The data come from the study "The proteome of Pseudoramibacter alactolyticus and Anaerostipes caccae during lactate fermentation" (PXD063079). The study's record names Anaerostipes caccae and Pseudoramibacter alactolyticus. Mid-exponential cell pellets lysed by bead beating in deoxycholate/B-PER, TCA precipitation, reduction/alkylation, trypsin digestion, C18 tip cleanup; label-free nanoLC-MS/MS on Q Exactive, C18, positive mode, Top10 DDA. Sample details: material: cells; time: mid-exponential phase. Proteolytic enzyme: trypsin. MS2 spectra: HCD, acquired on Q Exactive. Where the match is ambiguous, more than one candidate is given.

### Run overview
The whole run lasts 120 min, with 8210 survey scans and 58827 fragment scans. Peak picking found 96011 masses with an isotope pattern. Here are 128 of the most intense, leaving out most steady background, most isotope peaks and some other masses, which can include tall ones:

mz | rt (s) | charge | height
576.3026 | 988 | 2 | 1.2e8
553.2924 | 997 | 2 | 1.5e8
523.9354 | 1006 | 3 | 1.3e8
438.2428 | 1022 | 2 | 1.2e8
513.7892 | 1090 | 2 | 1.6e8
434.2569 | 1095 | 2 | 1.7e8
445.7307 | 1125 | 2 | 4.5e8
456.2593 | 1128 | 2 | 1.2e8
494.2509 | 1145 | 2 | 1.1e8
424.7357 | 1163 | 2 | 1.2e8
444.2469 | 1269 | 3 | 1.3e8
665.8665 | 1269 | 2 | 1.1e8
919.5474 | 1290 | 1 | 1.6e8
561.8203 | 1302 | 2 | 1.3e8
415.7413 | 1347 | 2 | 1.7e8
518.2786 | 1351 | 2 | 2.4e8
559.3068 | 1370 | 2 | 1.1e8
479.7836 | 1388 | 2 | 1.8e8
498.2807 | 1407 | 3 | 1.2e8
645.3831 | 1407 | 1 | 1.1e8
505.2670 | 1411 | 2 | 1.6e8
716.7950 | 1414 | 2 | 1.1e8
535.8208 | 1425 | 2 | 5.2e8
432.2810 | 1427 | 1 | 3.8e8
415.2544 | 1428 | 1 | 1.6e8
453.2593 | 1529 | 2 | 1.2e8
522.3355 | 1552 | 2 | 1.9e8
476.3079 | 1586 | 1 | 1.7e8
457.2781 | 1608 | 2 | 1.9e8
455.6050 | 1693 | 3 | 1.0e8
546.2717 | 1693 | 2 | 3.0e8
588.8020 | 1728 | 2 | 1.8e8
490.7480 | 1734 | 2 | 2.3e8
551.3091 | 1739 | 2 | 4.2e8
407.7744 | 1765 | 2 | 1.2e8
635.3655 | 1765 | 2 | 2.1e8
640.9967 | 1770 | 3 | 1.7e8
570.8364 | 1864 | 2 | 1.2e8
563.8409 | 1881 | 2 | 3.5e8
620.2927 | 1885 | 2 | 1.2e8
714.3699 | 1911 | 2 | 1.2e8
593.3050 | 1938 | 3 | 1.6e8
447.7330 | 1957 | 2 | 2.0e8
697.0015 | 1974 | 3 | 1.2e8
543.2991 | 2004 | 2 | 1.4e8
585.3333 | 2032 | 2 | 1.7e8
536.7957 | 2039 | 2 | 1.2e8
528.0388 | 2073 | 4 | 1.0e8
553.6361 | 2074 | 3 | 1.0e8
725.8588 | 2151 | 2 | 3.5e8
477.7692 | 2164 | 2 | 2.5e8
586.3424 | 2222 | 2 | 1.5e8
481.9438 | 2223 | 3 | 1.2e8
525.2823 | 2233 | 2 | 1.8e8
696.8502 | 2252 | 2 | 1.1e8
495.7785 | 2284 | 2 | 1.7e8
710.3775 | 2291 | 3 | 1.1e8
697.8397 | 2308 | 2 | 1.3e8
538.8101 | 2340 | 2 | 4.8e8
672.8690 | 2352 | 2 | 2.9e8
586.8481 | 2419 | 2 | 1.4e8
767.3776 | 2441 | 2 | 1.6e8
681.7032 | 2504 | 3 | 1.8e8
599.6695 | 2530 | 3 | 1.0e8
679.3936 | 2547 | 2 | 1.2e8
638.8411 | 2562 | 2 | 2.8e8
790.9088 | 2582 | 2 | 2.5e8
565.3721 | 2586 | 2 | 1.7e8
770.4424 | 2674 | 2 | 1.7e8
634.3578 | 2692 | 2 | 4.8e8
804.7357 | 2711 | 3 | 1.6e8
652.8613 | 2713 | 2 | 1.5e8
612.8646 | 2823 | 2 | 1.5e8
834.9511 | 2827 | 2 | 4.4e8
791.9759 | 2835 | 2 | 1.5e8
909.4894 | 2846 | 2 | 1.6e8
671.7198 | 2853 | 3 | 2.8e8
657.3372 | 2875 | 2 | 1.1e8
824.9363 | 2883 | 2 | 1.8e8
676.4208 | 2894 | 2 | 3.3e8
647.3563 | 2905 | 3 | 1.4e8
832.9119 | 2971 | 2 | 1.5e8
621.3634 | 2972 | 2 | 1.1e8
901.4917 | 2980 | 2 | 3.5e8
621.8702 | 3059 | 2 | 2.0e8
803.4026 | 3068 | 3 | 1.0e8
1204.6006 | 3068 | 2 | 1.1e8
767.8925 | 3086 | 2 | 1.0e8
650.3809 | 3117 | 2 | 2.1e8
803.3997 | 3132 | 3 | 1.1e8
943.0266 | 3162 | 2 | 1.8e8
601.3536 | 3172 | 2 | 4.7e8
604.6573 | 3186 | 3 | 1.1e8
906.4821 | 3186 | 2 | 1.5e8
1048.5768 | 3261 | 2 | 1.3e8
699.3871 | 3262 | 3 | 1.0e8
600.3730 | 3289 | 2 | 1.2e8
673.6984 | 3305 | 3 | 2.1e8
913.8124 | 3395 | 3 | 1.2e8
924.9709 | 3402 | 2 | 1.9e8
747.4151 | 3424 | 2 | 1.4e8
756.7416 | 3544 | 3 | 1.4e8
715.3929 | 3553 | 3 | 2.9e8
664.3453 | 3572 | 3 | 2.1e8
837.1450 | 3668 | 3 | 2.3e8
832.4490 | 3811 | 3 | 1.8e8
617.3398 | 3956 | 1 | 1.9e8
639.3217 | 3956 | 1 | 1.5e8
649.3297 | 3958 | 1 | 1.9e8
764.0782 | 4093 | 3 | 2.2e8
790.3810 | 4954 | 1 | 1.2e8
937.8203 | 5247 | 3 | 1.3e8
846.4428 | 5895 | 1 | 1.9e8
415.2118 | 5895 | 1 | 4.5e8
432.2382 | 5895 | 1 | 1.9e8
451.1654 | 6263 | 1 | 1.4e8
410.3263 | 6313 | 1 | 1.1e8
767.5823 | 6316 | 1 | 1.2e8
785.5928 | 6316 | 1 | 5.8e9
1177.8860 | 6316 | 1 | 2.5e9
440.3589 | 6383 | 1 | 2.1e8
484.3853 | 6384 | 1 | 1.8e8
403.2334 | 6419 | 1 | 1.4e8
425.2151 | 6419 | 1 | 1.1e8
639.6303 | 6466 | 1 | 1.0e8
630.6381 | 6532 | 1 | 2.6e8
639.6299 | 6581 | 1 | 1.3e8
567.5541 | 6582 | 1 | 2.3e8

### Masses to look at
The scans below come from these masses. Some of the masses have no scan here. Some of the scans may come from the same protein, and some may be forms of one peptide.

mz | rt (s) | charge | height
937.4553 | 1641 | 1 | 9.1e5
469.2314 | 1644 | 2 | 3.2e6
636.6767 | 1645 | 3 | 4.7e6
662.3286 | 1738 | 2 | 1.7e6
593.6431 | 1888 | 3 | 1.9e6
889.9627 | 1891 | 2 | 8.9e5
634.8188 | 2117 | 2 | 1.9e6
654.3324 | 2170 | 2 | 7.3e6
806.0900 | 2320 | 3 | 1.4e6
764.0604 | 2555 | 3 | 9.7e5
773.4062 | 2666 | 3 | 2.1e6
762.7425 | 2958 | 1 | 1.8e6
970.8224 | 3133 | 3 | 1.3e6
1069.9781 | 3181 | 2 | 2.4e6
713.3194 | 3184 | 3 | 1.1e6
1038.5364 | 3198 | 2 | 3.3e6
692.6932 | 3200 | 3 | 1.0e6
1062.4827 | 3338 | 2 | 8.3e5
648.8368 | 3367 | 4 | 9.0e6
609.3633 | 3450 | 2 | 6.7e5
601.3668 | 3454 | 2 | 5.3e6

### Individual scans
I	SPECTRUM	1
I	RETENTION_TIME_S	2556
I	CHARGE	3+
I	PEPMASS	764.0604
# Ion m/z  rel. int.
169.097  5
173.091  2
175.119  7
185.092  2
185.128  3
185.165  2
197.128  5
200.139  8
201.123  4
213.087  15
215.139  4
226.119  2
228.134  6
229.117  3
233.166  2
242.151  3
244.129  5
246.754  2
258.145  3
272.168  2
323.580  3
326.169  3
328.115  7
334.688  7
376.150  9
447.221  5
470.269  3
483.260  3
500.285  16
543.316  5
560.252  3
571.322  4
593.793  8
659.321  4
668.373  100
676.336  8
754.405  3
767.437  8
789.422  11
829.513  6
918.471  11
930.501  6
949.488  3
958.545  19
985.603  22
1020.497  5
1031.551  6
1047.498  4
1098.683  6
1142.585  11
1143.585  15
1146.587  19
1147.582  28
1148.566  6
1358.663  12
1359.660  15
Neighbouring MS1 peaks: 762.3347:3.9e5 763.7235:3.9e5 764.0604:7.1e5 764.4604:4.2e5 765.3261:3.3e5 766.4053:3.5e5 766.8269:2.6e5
Ion assignments:
m/z 175.12: y1+ +R
m/z 500.29: y4+ +PVE
m/z 571.32: y5+ +A
m/z 668.37: y6+ +P
m/z 334.69: y6++
m/z 767.44: y7+ +V
m/z 930.50: y8+ +Y
m/z 1142.59: y10+ +PD
m/z 676.34: b6+
m/z 789.42: b7+ +I
m/z 918.47: b8+ +E
m/z 1031.55: b9+ +I
m/z 1146.59: b10+ +D
m/z 1358.66: b12+ +PD
m/z 483.26: y4-NH3+
m/z 169.10: b2-NH3+
m/z 560.25: b5-NH3+
m/z 659.32: b6-NH3+
m/z 272.17: a3+
m/z 185.09: DP-CO internal
m/z 197.13: VP internal
m/z 201.12: ID-CO internal
m/z 213.09: DP internal
m/z 229.12: ID internal
m/z 326.17: IDP internal
m/z 328.12: DPD internal
m/z 376.15: PDY internal
m/z 1143.59: y10+ isotope
m/z 1147.58: b10+ isotope
m/z 1359.66: b12+ isotope
Call: KGNYNVIEIDPDYVPAPVER at M+2 0.99
Source protein: AICARFT/IMPCHase bienzyme (ANACAC_02685, B0MGH2, Anaerostipes caccae)

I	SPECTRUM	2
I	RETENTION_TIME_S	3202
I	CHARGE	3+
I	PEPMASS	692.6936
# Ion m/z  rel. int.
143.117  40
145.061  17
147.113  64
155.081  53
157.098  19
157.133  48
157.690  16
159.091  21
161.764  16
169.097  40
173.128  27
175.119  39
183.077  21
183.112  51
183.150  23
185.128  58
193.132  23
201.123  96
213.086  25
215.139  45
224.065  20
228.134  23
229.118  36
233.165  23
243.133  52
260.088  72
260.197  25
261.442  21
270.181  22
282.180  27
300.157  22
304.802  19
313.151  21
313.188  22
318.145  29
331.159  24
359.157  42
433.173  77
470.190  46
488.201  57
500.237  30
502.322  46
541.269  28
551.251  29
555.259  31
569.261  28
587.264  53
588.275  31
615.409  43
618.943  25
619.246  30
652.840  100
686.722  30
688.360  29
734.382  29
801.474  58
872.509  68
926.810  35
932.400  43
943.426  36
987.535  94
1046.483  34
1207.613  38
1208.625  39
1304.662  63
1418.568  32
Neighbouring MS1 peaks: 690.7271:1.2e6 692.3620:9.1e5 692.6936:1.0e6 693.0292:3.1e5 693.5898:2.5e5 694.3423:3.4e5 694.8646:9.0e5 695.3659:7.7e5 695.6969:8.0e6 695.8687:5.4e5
Ion assignments:
m/z 147.11: y1+ +K
m/z 260.20: y2+ +L
m/z 502.32: y4+ +EI
m/z 615.41: y5+ +L
m/z 801.47: y7+ +DA
m/z 872.51: y8+ +A
m/z 987.54: y9+ +D
m/z 1207.61: y11+ +GY
m/z 1304.66: y12+ +P
m/z 652.84: y12++
m/z 688.36: y13++ +A
m/z 229.12: b2+ +EV
m/z 488.20: b5+ +SDG
m/z 587.26: b6+ +V
m/z 470.19: b5-H2O+
m/z 569.26: b6-H2O+
m/z 201.12: a2+
m/z 260.09: SDG internal
m/z 270.18: GVI internal
m/z 282.18: IAP internal
m/z 300.16: DAL internal
m/z 318.15: PGY internal
m/z 359.16: VSDG internal
m/z 433.17: PGYD internal
m/z 1208.63: y11+ isotope
Call: EVSDGVIAPGYDADALEILK at M+1 0.99
Source protein: AICARFT/IMPCHase bienzyme (ANACAC_02685, B0MGH2, Anaerostipes caccae)

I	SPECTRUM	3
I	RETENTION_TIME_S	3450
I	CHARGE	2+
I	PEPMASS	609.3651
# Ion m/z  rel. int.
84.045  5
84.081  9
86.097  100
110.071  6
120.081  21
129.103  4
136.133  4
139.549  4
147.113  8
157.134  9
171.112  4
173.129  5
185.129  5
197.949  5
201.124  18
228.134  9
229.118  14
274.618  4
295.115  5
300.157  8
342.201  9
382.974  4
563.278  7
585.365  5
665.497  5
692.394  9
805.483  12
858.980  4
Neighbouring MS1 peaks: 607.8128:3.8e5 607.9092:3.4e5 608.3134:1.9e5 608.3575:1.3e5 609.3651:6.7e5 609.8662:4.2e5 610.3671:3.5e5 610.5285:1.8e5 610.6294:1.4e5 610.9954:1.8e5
Ion assignments:
m/z 147.11: y1+ +K
m/z 692.39: y6+
m/z 805.48: y7+ +I
m/z 229.12: b2+ +ID
m/z 342.20: b3+ +L
m/z 129.10: y1-H2O+
m/z 201.12: a2+
m/z 157.13: LA-CO internal
m/z 185.13: LA internal
m/z 300.16: DLA internal
m/z 84.08: Imm-K-NH3
m/z 86.10: Imm-L/I
Call: IDLAIAM[Oxidation]ITLK 0.99
Source protein: AICARFT/IMPCHase bienzyme (ANACAC_02685, B0MGH2, Anaerostipes caccae)

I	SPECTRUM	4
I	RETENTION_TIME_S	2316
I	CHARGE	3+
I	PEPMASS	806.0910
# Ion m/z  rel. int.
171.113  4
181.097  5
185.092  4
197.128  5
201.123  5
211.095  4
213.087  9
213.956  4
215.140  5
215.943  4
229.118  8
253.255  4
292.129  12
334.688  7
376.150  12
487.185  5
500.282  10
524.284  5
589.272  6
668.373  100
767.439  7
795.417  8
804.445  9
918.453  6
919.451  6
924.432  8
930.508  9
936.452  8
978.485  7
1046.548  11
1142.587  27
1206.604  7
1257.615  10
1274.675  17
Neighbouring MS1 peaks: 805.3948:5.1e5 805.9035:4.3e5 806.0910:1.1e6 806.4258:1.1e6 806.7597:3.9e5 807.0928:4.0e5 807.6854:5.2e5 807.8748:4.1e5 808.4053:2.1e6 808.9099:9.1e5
Ion assignments:
m/z 500.28: y4+
m/z 668.37: y6+ +PA
m/z 334.69: y6++
m/z 767.44: y7+ +V
m/z 930.51: y8+ +Y
m/z 1142.59: y10+ +PD
m/z 1257.62: y11+ +D
m/z 804.45: b7+
m/z 1046.55: b9+ +IE
m/z 1274.68: b11+ +ID
m/z 185.09: DP-CO internal
m/z 197.13: VP internal
m/z 201.12: ID-CO internal
m/z 213.09: DP internal
m/z 229.12: ID internal
m/z 376.15: PDY internal
Call: KKGNYNVIEIDPDYVPAPVER 0.90
Source protein: AICARFT/IMPCHase bienzyme (ANACAC_02685, B0MGH2, Anaerostipes caccae)

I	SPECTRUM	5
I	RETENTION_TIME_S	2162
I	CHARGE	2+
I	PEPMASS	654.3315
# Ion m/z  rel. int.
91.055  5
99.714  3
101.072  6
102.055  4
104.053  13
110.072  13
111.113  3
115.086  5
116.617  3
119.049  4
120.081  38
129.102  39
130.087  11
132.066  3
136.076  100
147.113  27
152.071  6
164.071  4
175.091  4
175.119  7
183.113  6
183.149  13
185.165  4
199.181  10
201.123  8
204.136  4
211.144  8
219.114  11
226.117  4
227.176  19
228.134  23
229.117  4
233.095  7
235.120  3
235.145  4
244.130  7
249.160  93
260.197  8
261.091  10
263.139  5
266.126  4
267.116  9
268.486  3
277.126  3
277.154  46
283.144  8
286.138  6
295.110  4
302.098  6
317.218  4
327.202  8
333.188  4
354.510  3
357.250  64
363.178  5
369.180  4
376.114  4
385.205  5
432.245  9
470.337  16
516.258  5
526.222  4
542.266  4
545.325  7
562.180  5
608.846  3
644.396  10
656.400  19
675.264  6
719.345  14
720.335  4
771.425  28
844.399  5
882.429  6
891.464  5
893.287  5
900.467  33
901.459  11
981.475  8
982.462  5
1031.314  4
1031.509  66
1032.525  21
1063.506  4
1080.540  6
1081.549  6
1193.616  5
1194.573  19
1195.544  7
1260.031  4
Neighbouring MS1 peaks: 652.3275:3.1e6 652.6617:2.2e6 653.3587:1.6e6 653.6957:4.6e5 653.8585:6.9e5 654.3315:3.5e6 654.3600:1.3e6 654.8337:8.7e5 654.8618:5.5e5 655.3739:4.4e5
Ion assignments:
m/z 147.11: y1+ +K
m/z 260.20: y2+ +I
m/z 357.25: y3+ +P
m/z 470.34: y4+ +L
m/z 656.40: y6+ +GE
m/z 771.43: y7+ +D
m/z 900.47: y8+ +E
m/z 1031.51: y9+ +M
m/z 516.26: y9++
m/z 1194.57: y10+ +Y
m/z 277.15: b2+ +IY
m/z 129.10: y1-H2O+
m/z 130.09: y1-NH3+
m/z 249.16: a2+
m/z 183.15: LP-CO internal
m/z 211.14: LP internal
m/z 233.10: ME-CO internal
m/z 261.09: ME internal
m/z 267.12: YM-CO internal
m/z 295.11: YM internal
m/z 302.10: EDG internal
m/z 376.11: MED internal
m/z 102.06: Imm-E
m/z 104.05: Imm-M
m/z 136.08: Imm-Y
Call: IYMEDGELPIK 0.99
Source protein: AICARFT/IMPCHase bienzyme (ANACAC_02685, B0MGH2, Anaerostipes caccae)

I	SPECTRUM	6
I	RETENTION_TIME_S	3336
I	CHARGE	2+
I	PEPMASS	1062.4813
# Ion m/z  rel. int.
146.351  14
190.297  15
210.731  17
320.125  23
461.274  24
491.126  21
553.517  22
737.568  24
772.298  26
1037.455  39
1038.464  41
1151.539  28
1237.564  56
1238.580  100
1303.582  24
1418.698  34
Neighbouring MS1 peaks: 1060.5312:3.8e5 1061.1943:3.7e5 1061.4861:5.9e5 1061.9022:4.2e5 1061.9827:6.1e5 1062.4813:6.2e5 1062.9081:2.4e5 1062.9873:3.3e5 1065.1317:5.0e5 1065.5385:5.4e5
Ion assignments:
m/z 461.27: y5+
m/z 1037.46: y10+
m/z 1237.56: y12+ +SL
m/z 772.30: b7+
m/z 320.13: FGD internal
m/z 1038.46: y10+ isotope
Call: MSSFGDFISLSDVC[Carbamidomethyl]DAATAK at M+2 0.60
Source protein: AICARFT/IMPCHase bienzyme (ANACAC_02685, B0MGH2, Anaerostipes caccae), if the peptide is right

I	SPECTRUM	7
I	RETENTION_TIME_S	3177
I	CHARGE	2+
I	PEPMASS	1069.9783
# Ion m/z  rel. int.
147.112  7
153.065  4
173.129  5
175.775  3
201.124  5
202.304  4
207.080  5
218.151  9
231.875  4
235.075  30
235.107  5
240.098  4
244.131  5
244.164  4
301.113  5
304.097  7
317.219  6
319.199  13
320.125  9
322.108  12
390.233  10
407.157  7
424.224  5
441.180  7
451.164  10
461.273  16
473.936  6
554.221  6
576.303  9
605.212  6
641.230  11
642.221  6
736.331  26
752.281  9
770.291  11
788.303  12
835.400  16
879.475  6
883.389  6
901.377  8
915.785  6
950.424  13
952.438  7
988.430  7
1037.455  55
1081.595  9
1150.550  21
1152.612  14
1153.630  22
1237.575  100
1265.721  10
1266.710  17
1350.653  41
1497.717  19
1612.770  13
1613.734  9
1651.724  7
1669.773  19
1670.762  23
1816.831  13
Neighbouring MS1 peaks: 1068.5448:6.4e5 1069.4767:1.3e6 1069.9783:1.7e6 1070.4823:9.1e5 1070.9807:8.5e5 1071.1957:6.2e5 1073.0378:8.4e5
Ion assignments:
m/z 147.11: y1+ +K
m/z 218.15: y2+ +A
m/z 319.20: y3+ +T
m/z 390.23: y4+ +A
m/z 461.27: y5+ +A
m/z 576.30: y6+ +D
m/z 736.33: y7+ +C[Carbamidomethyl]
m/z 835.40: y8+ +V
m/z 950.42: y9+ +D
m/z 1037.46: y10+ +S
m/z 1150.55: y11+ +L
m/z 1237.58: y12+ +S
m/z 1350.65: y13+ +I
m/z 1497.72: y14+ +F
m/z 1612.77: y15+ +D
m/z 1669.77: y16+ +G
m/z 1816.83: y17+ +F
m/z 952.44: y18++ +S
m/z 235.08: b2+ +M[Oxidation]S
m/z 322.11: b3+ +S
m/z 641.23: b6+ +FGD
m/z 788.30: b7+ +F
m/z 901.38: b8+ +I
m/z 201.12: y2-NH3+
m/z 304.10: b3-H2O+
m/z 451.16: b4-H2O+
m/z 770.29: b7-H2O+
m/z 207.08: a2+
m/z 235.11: SF internal
m/z 244.13: AAT internal
m/z 320.13: FGD internal
m/z 407.16: SFGD internal
Call: M[Oxidation]SSFGDFISLSDVC[Carbamidomethyl]DAATAK at M+1 0.99
Source protein: AICARFT/IMPCHase bienzyme (ANACAC_02685, B0MGH2, Anaerostipes caccae)

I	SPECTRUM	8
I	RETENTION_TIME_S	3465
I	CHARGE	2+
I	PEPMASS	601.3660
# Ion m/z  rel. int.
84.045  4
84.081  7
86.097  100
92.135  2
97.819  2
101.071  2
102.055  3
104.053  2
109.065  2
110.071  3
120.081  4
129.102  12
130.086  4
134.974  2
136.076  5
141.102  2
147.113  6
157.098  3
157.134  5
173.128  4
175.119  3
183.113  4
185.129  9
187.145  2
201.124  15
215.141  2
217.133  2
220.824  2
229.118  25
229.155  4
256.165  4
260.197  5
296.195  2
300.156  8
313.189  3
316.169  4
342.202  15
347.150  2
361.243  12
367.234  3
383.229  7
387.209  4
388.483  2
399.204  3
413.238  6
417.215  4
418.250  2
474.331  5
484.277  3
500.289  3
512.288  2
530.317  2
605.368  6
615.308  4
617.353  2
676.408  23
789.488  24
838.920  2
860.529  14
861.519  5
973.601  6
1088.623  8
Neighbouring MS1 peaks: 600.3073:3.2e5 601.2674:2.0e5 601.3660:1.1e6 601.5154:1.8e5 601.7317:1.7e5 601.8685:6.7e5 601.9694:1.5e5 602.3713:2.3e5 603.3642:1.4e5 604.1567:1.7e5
Against scan 3, the neutral mass is about 16.00 Da lighter. Shared peaks include that scan's b2+, b3+ and y1+. Moved by the same mass: scan 3's y6+ to 676.41, y7+ to 789.49.
Ion assignments:
m/z 147.11: y1+ +K
m/z 260.20: y2+ +L
m/z 361.24: y3+ +T
m/z 474.33: y4+ +I
m/z 605.37: y5+ +M
m/z 676.41: y6+ +A
m/z 789.49: y7+ +I
m/z 860.53: y8+ +A
m/z 973.60: y9+ +L
m/z 229.12: b2+ +ID
m/z 342.20: b3+ +L
m/z 413.24: b4+ +A
m/z 129.10: y1-H2O+
m/z 130.09: y1-NH3+
m/z 201.12: a2+
m/z 157.13: LA-CO internal
m/z 185.13: LA internal
m/z 187.15: IT-CO internal
m/z 215.14: IT internal
m/z 256.17: AIA internal
m/z 300.16: DLA internal
m/z 316.17: IAM internal
m/z 387.21: AIAM internal
m/z 417.22: AMIT internal
m/z 84.08: Imm-K-NH3
m/z 86.10: Imm-L/I
m/z 104.05: Imm-M
Call: IDLAIAMITLK 0.99
Source protein: AICARFT/IMPCHase bienzyme (ANACAC_02685, B0MGH2, Anaerostipes caccae)

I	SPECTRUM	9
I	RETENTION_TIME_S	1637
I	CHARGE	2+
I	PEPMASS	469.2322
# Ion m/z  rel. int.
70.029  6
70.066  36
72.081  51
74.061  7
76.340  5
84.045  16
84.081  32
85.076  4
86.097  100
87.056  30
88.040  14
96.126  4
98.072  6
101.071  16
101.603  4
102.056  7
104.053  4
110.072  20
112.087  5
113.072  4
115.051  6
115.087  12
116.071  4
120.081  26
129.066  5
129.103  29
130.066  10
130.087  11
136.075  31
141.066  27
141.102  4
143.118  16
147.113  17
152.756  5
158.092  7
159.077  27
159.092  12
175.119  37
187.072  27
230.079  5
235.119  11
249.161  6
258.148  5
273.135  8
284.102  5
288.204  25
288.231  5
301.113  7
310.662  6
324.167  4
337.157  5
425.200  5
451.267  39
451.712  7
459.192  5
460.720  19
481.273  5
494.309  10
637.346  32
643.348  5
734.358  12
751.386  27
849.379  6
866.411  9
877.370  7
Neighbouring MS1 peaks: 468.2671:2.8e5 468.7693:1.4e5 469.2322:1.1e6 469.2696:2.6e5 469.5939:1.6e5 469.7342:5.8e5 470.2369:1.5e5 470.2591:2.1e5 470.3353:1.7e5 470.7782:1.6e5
Ion assignments:
m/z 175.12: y1+ +R
m/z 288.20: y2+ +L
m/z 451.27: y3+ +Y
m/z 637.35: y4+ +W
m/z 751.39: y5+ +N
m/z 866.41: y6+ +D
m/z 187.07: b2+ +AD
m/z 301.11: b3+ +N
m/z 158.09: y1-NH3+
m/z 310.66: y4-NH3++
m/z 734.36: y5-NH3+
m/z 849.38: y6-NH3+
m/z 425.20: y6-NH3++
m/z 159.08: a2+
m/z 460.72: prec-NH3++
m/z 230.08: DN internal
m/z 86.10: Imm-L/I
m/z 87.06: Imm-N
m/z 88.04: Imm-D
m/z 112.09: Imm-R-NH3
m/z 136.08: Imm-Y
m/z 159.09: Imm-W
Call: ADNWYLR 0.99
Source protein: AICARFT/IMPCHase bienzyme (ANACAC_02685, B0MGH2, Anaerostipes caccae)

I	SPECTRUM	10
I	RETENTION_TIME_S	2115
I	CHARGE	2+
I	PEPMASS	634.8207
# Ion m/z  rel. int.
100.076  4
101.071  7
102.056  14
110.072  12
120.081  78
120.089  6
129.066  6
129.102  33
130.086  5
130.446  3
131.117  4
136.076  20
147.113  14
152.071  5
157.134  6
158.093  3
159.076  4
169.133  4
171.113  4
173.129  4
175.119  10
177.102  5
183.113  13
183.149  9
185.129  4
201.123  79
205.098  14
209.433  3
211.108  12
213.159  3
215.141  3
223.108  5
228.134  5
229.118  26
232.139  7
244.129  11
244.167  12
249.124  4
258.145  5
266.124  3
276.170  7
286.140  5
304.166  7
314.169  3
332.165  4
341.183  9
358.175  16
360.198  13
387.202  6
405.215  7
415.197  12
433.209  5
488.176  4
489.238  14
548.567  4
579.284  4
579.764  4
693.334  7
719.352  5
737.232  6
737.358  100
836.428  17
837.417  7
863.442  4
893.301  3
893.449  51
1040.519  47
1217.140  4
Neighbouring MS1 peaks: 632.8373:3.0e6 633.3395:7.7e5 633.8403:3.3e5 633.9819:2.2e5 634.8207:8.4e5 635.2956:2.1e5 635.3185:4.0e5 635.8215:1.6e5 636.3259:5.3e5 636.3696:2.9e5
Ion assignments:
m/z 175.12: y1+ +R
m/z 232.14: y2+ +G
m/z 360.20: y3+ +Q
m/z 489.24: y4+ +E
m/z 737.36: y6+ +TF
m/z 836.43: y7+ +V
m/z 893.45: y8+ +G
m/z 1040.52: y9+ +F
m/z 229.12: b2+ +EV
m/z 433.21: b4+ +FG
m/z 158.09: y1-NH3+
m/z 719.35: y6-H2O+
m/z 211.11: b2-H2O+
m/z 358.18: b3-H2O+
m/z 415.20: b4-H2O+
m/z 102.06: a1+
m/z 201.12: a2+
m/z 405.22: a4+
m/z 177.10: FG-CO internal
m/z 205.10: FG internal
m/z 249.12: TF internal
m/z 258.15: GVT internal
m/z 304.17: VFG internal
m/z 101.07: Imm-Q
m/z 120.08: Imm-F
Call: EVFGVTFEQGR 0.99
Source protein: AICARFT/IMPCHase bienzyme (ANACAC_02685, B0MGH2, Anaerostipes caccae)

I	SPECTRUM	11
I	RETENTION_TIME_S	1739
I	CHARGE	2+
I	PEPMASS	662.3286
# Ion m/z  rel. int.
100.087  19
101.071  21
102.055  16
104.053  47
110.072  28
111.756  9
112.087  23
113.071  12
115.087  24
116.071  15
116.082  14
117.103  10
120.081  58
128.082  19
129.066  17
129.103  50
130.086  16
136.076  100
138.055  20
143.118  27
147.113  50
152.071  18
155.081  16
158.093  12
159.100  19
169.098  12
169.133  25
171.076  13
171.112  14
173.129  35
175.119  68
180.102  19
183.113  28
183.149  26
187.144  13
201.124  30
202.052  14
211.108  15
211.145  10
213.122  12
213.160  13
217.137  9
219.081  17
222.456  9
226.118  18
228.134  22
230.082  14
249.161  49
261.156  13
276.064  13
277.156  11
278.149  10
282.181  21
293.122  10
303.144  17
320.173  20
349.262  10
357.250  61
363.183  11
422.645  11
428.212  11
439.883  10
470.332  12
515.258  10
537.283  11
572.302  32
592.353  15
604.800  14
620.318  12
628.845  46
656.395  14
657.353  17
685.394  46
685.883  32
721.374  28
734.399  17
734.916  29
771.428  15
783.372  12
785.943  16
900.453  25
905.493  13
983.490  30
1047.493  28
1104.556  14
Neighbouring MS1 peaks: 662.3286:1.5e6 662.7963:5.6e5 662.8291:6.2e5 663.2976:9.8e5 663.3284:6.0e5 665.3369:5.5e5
Compared with scan 5, the neutral mass is about 15.99 Da heavier. Shared peaks include that scan's b2+, y1+, y3+, y4+, y6+, y7+ and y8+. Shifted by that mass: that scan's y9+ to 1047.49.
Ion assignments:
m/z 147.11: y1+ +K
m/z 357.25: y3+ +PI
m/z 470.33: y4+ +L
m/z 656.40: y6+ +GE
m/z 771.43: y7+ +D
m/z 900.45: y8+ +E
m/z 1047.49: y9+ +M[Oxidation]
m/z 277.16: b2+ +IY
m/z 129.10: y1-H2O+
m/z 130.09: y1-NH3+
m/z 515.26: y9-H2O++
m/z 249.16: a2+
m/z 102.06: Imm-E
m/z 104.05: Imm-M
m/z 136.08: Imm-Y
Call: IYM[Oxidation]EDGELPIK 0.99
Source protein: AICARFT/IMPCHase bienzyme (ANACAC_02685, B0MGH2, Anaerostipes caccae)

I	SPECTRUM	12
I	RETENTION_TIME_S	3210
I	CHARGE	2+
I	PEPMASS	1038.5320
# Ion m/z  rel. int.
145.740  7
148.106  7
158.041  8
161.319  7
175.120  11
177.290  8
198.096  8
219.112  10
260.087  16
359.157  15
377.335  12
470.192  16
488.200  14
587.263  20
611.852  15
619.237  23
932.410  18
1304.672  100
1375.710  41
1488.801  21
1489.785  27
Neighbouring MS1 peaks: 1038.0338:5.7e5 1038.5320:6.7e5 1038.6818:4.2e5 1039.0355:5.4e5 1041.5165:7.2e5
Ion assignments:
m/z 1304.67: y12+
m/z 1375.71: y13+ +A
m/z 1488.80: y14+ +I
m/z 488.20: b5+
m/z 587.26: b6+ +V
m/z 470.19: b5-H2O+
m/z 260.09: SDG internal
m/z 359.16: VSDG internal
m/z 619.24: PGYDAD internal
Call: EVSDGVIAPGYDADALEILK at M+1 0.60
Source protein: AICARFT/IMPCHase bienzyme (ANACAC_02685, B0MGH2, Anaerostipes caccae), if the peptide is right

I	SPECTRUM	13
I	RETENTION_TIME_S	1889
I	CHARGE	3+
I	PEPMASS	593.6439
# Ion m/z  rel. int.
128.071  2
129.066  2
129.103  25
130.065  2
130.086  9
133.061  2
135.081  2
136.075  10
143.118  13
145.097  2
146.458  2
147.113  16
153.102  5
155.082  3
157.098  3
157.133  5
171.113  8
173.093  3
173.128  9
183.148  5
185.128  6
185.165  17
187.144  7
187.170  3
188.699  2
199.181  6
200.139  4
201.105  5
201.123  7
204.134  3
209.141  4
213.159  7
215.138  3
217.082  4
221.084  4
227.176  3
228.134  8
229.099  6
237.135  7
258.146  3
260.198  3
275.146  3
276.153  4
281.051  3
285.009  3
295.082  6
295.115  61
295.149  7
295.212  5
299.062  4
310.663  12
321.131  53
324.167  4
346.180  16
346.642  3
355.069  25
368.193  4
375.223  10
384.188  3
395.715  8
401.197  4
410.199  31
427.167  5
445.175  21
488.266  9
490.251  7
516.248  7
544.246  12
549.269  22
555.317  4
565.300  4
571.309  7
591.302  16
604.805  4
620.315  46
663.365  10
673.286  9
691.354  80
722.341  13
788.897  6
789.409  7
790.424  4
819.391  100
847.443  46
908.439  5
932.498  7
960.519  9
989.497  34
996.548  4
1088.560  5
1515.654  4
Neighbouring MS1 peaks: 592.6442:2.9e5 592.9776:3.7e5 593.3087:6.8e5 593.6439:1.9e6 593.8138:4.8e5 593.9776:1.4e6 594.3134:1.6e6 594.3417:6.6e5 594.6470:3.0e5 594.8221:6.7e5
Ion assignments:
m/z 147.11: y1+ +K
m/z 276.15: y2+ +E
m/z 375.22: y3+ +V
m/z 490.25: y4+ +D
m/z 591.30: y5+ +T
m/z 722.34: y6+ +M
m/z 819.39: y7+ +P
m/z 410.20: y7++
m/z 989.50: y9+ +GL
m/z 1088.56: y10+ +V
m/z 237.14: b2+ +HV
m/z 324.17: b3+ +S
m/z 275.15: b6++ +PAG
m/z 620.32: b7+ +A
m/z 310.66: b7++
m/z 691.35: b8+ +A
m/z 346.18: b8++
m/z 790.42: b9+ +V
m/z 395.72: b9++
m/z 847.44: b10+ +G
m/z 960.52: b11+ +L
m/z 129.10: y1-H2O+
m/z 130.09: y1-NH3+
m/z 258.15: y2-H2O+
m/z 401.20: y7-H2O++
m/z 209.14: a2+
m/z 129.07: AG internal
m/z 143.12: AV-CO internal
m/z 157.10: VG internal
m/z 171.11: AV internal
m/z 201.11: PM-CO internal
m/z 217.08: TD internal
m/z 228.13: AVG internal
m/z 229.10: PM internal
m/z 368.19: PAGAA internal
m/z 445.18: PMTD internal
m/z 544.25: PMTDV internal
m/z 673.29: PMTDVE internal
Call: HVSPAGAAVGLPMTDVEK 0.99
Source protein: AICARFT/IMPCHase bienzyme (ANACAC_02685, B0MGH2, Anaerostipes caccae)

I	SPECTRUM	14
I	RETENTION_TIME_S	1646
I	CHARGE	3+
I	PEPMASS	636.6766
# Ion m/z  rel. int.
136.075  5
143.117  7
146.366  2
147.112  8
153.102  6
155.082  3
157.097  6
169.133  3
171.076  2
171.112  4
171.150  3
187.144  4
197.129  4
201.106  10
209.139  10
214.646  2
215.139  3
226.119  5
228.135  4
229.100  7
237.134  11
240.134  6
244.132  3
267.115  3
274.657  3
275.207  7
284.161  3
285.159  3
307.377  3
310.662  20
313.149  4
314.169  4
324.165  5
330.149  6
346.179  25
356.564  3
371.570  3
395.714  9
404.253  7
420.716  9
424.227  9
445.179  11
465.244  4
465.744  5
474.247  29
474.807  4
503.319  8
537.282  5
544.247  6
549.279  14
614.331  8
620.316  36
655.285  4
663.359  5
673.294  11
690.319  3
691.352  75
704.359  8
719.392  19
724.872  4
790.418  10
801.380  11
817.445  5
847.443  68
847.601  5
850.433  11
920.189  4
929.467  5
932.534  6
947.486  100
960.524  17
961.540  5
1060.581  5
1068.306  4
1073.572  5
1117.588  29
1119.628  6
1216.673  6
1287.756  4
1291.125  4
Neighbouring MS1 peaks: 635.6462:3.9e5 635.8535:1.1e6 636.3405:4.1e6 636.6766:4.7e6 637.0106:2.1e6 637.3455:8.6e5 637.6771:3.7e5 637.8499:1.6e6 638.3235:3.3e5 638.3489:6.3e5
Ion assignments:
m/z 147.11: y1+ +K
m/z 275.21: y2+ +K
m/z 404.25: y3+ +E
m/z 503.32: y4+ +V
m/z 719.39: y6+ +TD
m/z 850.43: y7+ +M
m/z 947.49: y8+ +P
m/z 474.25: y8++
m/z 1060.58: y9+ +L
m/z 1117.59: y10+ +G
m/z 1216.67: y11+ +V
m/z 237.13: b2+ +HV
m/z 324.17: b3+ +S
m/z 549.28: b6+ +PAG
m/z 620.32: b7+ +A
m/z 310.66: b7++
m/z 691.35: b8+ +A
m/z 346.18: b8++
m/z 790.42: b9+ +V
m/z 395.71: b9++
m/z 847.44: b10+ +G
m/z 424.23: b10++
m/z 960.52: b11+ +L
m/z 929.47: y8-H2O+
m/z 465.24: y8-H2O++
m/z 209.14: a2+
m/z 663.36: a8+
m/z 932.53: a11+
m/z 143.12: AV-CO internal
m/z 157.10: VG internal
m/z 171.11: AV internal
m/z 201.11: PM-CO internal
m/z 226.12: PAG internal
m/z 228.14: AVG internal
m/z 229.10: PM internal
m/z 284.16: VSP internal
m/z 313.15: SPAG internal
m/z 330.15: PMT internal
m/z 544.25: PMTDV internal
m/z 465.74: y8-H2O++ isotope
Call: HVSPAGAAVGLPMTDVEKK at M+1 0.99
Source protein: AICARFT/IMPCHase bienzyme (ANACAC_02685, B0MGH2, Anaerostipes caccae)

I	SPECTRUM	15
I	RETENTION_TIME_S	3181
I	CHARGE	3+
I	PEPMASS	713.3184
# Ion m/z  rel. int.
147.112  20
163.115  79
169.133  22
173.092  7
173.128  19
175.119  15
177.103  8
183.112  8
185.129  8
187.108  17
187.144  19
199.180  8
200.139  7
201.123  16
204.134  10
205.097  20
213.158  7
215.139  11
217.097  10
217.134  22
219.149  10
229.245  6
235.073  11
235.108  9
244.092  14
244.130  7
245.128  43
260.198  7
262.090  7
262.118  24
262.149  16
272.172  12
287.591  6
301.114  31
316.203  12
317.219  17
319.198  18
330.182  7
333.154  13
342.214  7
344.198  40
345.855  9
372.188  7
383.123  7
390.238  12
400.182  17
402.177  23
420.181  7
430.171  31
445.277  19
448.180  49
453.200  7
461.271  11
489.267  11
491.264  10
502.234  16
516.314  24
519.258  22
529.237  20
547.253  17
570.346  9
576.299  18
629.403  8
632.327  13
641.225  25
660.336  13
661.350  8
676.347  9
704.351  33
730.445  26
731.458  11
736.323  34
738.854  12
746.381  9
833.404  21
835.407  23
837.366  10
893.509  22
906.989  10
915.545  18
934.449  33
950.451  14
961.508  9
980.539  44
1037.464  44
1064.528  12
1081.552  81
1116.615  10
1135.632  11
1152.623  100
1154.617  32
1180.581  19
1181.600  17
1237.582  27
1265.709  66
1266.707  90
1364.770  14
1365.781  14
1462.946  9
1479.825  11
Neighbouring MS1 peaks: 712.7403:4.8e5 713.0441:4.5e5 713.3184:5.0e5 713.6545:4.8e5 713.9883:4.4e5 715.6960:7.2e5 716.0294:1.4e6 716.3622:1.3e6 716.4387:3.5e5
Ion assignments:
m/z 147.11: y1+ +K
m/z 319.20: y3+ +TA
m/z 390.24: y4+ +A
m/z 461.27: y5+ +A
m/z 576.30: y6+ +D
m/z 736.32: y7+ +C[Carbamidomethyl]
m/z 835.41: y8+ +V
m/z 1037.46: y10+ +SD
m/z 1237.58: y12+ +SL
m/z 235.07: b2+ +M[Oxidation]S
m/z 641.23: b6+
m/z 200.14: y2-H2O+
m/z 201.12: y2-NH3+
m/z 187.11: y4-NH3++
Call: M[Oxidation]SSFGDFISLSDVC[Carbamidomethyl]DAATAK 0.90
Source protein: AICARFT/IMPCHase bienzyme (ANACAC_02685, B0MGH2, Anaerostipes caccae)

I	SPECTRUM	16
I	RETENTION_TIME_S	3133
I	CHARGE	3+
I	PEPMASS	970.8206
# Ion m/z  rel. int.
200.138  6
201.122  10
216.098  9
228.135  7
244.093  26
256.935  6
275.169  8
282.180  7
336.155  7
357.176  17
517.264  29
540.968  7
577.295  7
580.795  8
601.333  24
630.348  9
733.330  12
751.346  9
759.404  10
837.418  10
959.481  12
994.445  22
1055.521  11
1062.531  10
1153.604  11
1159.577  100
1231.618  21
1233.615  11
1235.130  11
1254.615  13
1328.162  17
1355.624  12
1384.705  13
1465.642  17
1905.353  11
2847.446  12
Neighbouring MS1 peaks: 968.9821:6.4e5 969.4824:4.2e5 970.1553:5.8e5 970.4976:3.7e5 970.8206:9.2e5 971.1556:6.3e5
Ion assignments:
m/z 517.26: y5+
m/z 630.35: y6+ +L
m/z 1231.62: y11+
m/z 244.09: b2+ +NE
m/z 357.18: b3+ +L
m/z 1465.64: b12+
m/z 733.33: b12++
m/z 200.14: y2-H2O+
m/z 201.12: y2-NH3+
m/z 216.10: a2+
Call: NELNIDKDFFNDIVTENKELPDSAK at M+2 0.90
Source protein: AICARFT/IMPCHase bienzyme (ANACAC_02685, B0MGH2, Anaerostipes caccae)

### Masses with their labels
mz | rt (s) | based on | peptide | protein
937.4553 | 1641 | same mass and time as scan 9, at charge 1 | ADNWYLR | AICARFT/IMPCHase bienzyme (B0MGH2)
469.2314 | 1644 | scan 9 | ADNWYLR | AICARFT/IMPCHase bienzyme (B0MGH2)
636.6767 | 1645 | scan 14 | HVSPAGAAVGLPMTDVEKK at M+1 | AICARFT/IMPCHase bienzyme (B0MGH2)
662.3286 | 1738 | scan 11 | IYM[Oxidation]EDGELPIK | AICARFT/IMPCHase bienzyme (B0MGH2)
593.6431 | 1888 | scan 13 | HVSPAGAAVGLPMTDVEK | AICARFT/IMPCHase bienzyme (B0MGH2)
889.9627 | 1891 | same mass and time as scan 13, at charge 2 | HVSPAGAAVGLPMTDVEK | AICARFT/IMPCHase bienzyme (B0MGH2)
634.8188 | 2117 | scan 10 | EVFGVTFEQGR | AICARFT/IMPCHase bienzyme (B0MGH2)
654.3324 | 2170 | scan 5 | IYMEDGELPIK | AICARFT/IMPCHase bienzyme (B0MGH2)
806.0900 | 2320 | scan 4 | KKGNYNVIEIDPDYVPAPVER | AICARFT/IMPCHase bienzyme (B0MGH2)
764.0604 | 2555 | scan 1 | KGNYNVIEIDPDYVPAPVER at M+2 | AICARFT/IMPCHase bienzyme (B0MGH2)
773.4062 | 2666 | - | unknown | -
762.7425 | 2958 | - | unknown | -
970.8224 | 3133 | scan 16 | NELNIDKDFFNDIVTENKELPDSAK at M+2 | AICARFT/IMPCHase bienzyme (B0MGH2)
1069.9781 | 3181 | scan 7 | M[Oxidation]SSFGDFISLSDVC[Carbamidomethyl]DAATAK at M+1 | AICARFT/IMPCHase bienzyme (B0MGH2)
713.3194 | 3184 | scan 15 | M[Oxidation]SSFGDFISLSDVC[Carbamidomethyl]DAATAK | AICARFT/IMPCHase bienzyme (B0MGH2)
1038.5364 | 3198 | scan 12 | EVSDGVIAPGYDADALEILK at M+1 (uncertain) | AICARFT/IMPCHase bienzyme (B0MGH2), if the peptide is right
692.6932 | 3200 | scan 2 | EVSDGVIAPGYDADALEILK at M+1 | AICARFT/IMPCHase bienzyme (B0MGH2)
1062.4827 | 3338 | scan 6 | MSSFGDFISLSDVC[Carbamidomethyl]DAATAK at M+2 (uncertain) | AICARFT/IMPCHase bienzyme (B0MGH2), if the peptide is right
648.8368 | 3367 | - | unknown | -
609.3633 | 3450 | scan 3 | IDLAIAM[Oxidation]ITLK | AICARFT/IMPCHase bienzyme (B0MGH2)
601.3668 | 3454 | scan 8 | IDLAIAMITLK | AICARFT/IMPCHase bienzyme (B0MGH2)

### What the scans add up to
- Scans 1, 2, 3, 4, 5, 7, 8, 9, 10, 11, 13, 14, 15 and 16: 11 peptides of AICARFT/IMPCHase bienzyme (ANACAC_02685, B0MGH2, Anaerostipes caccae). These scans cover residues 19-29, 67-85, 112-131, 136-155, 158-178, 180-226 and 262-268 of its 392 residues. Scans 6 and 12 may belong here too.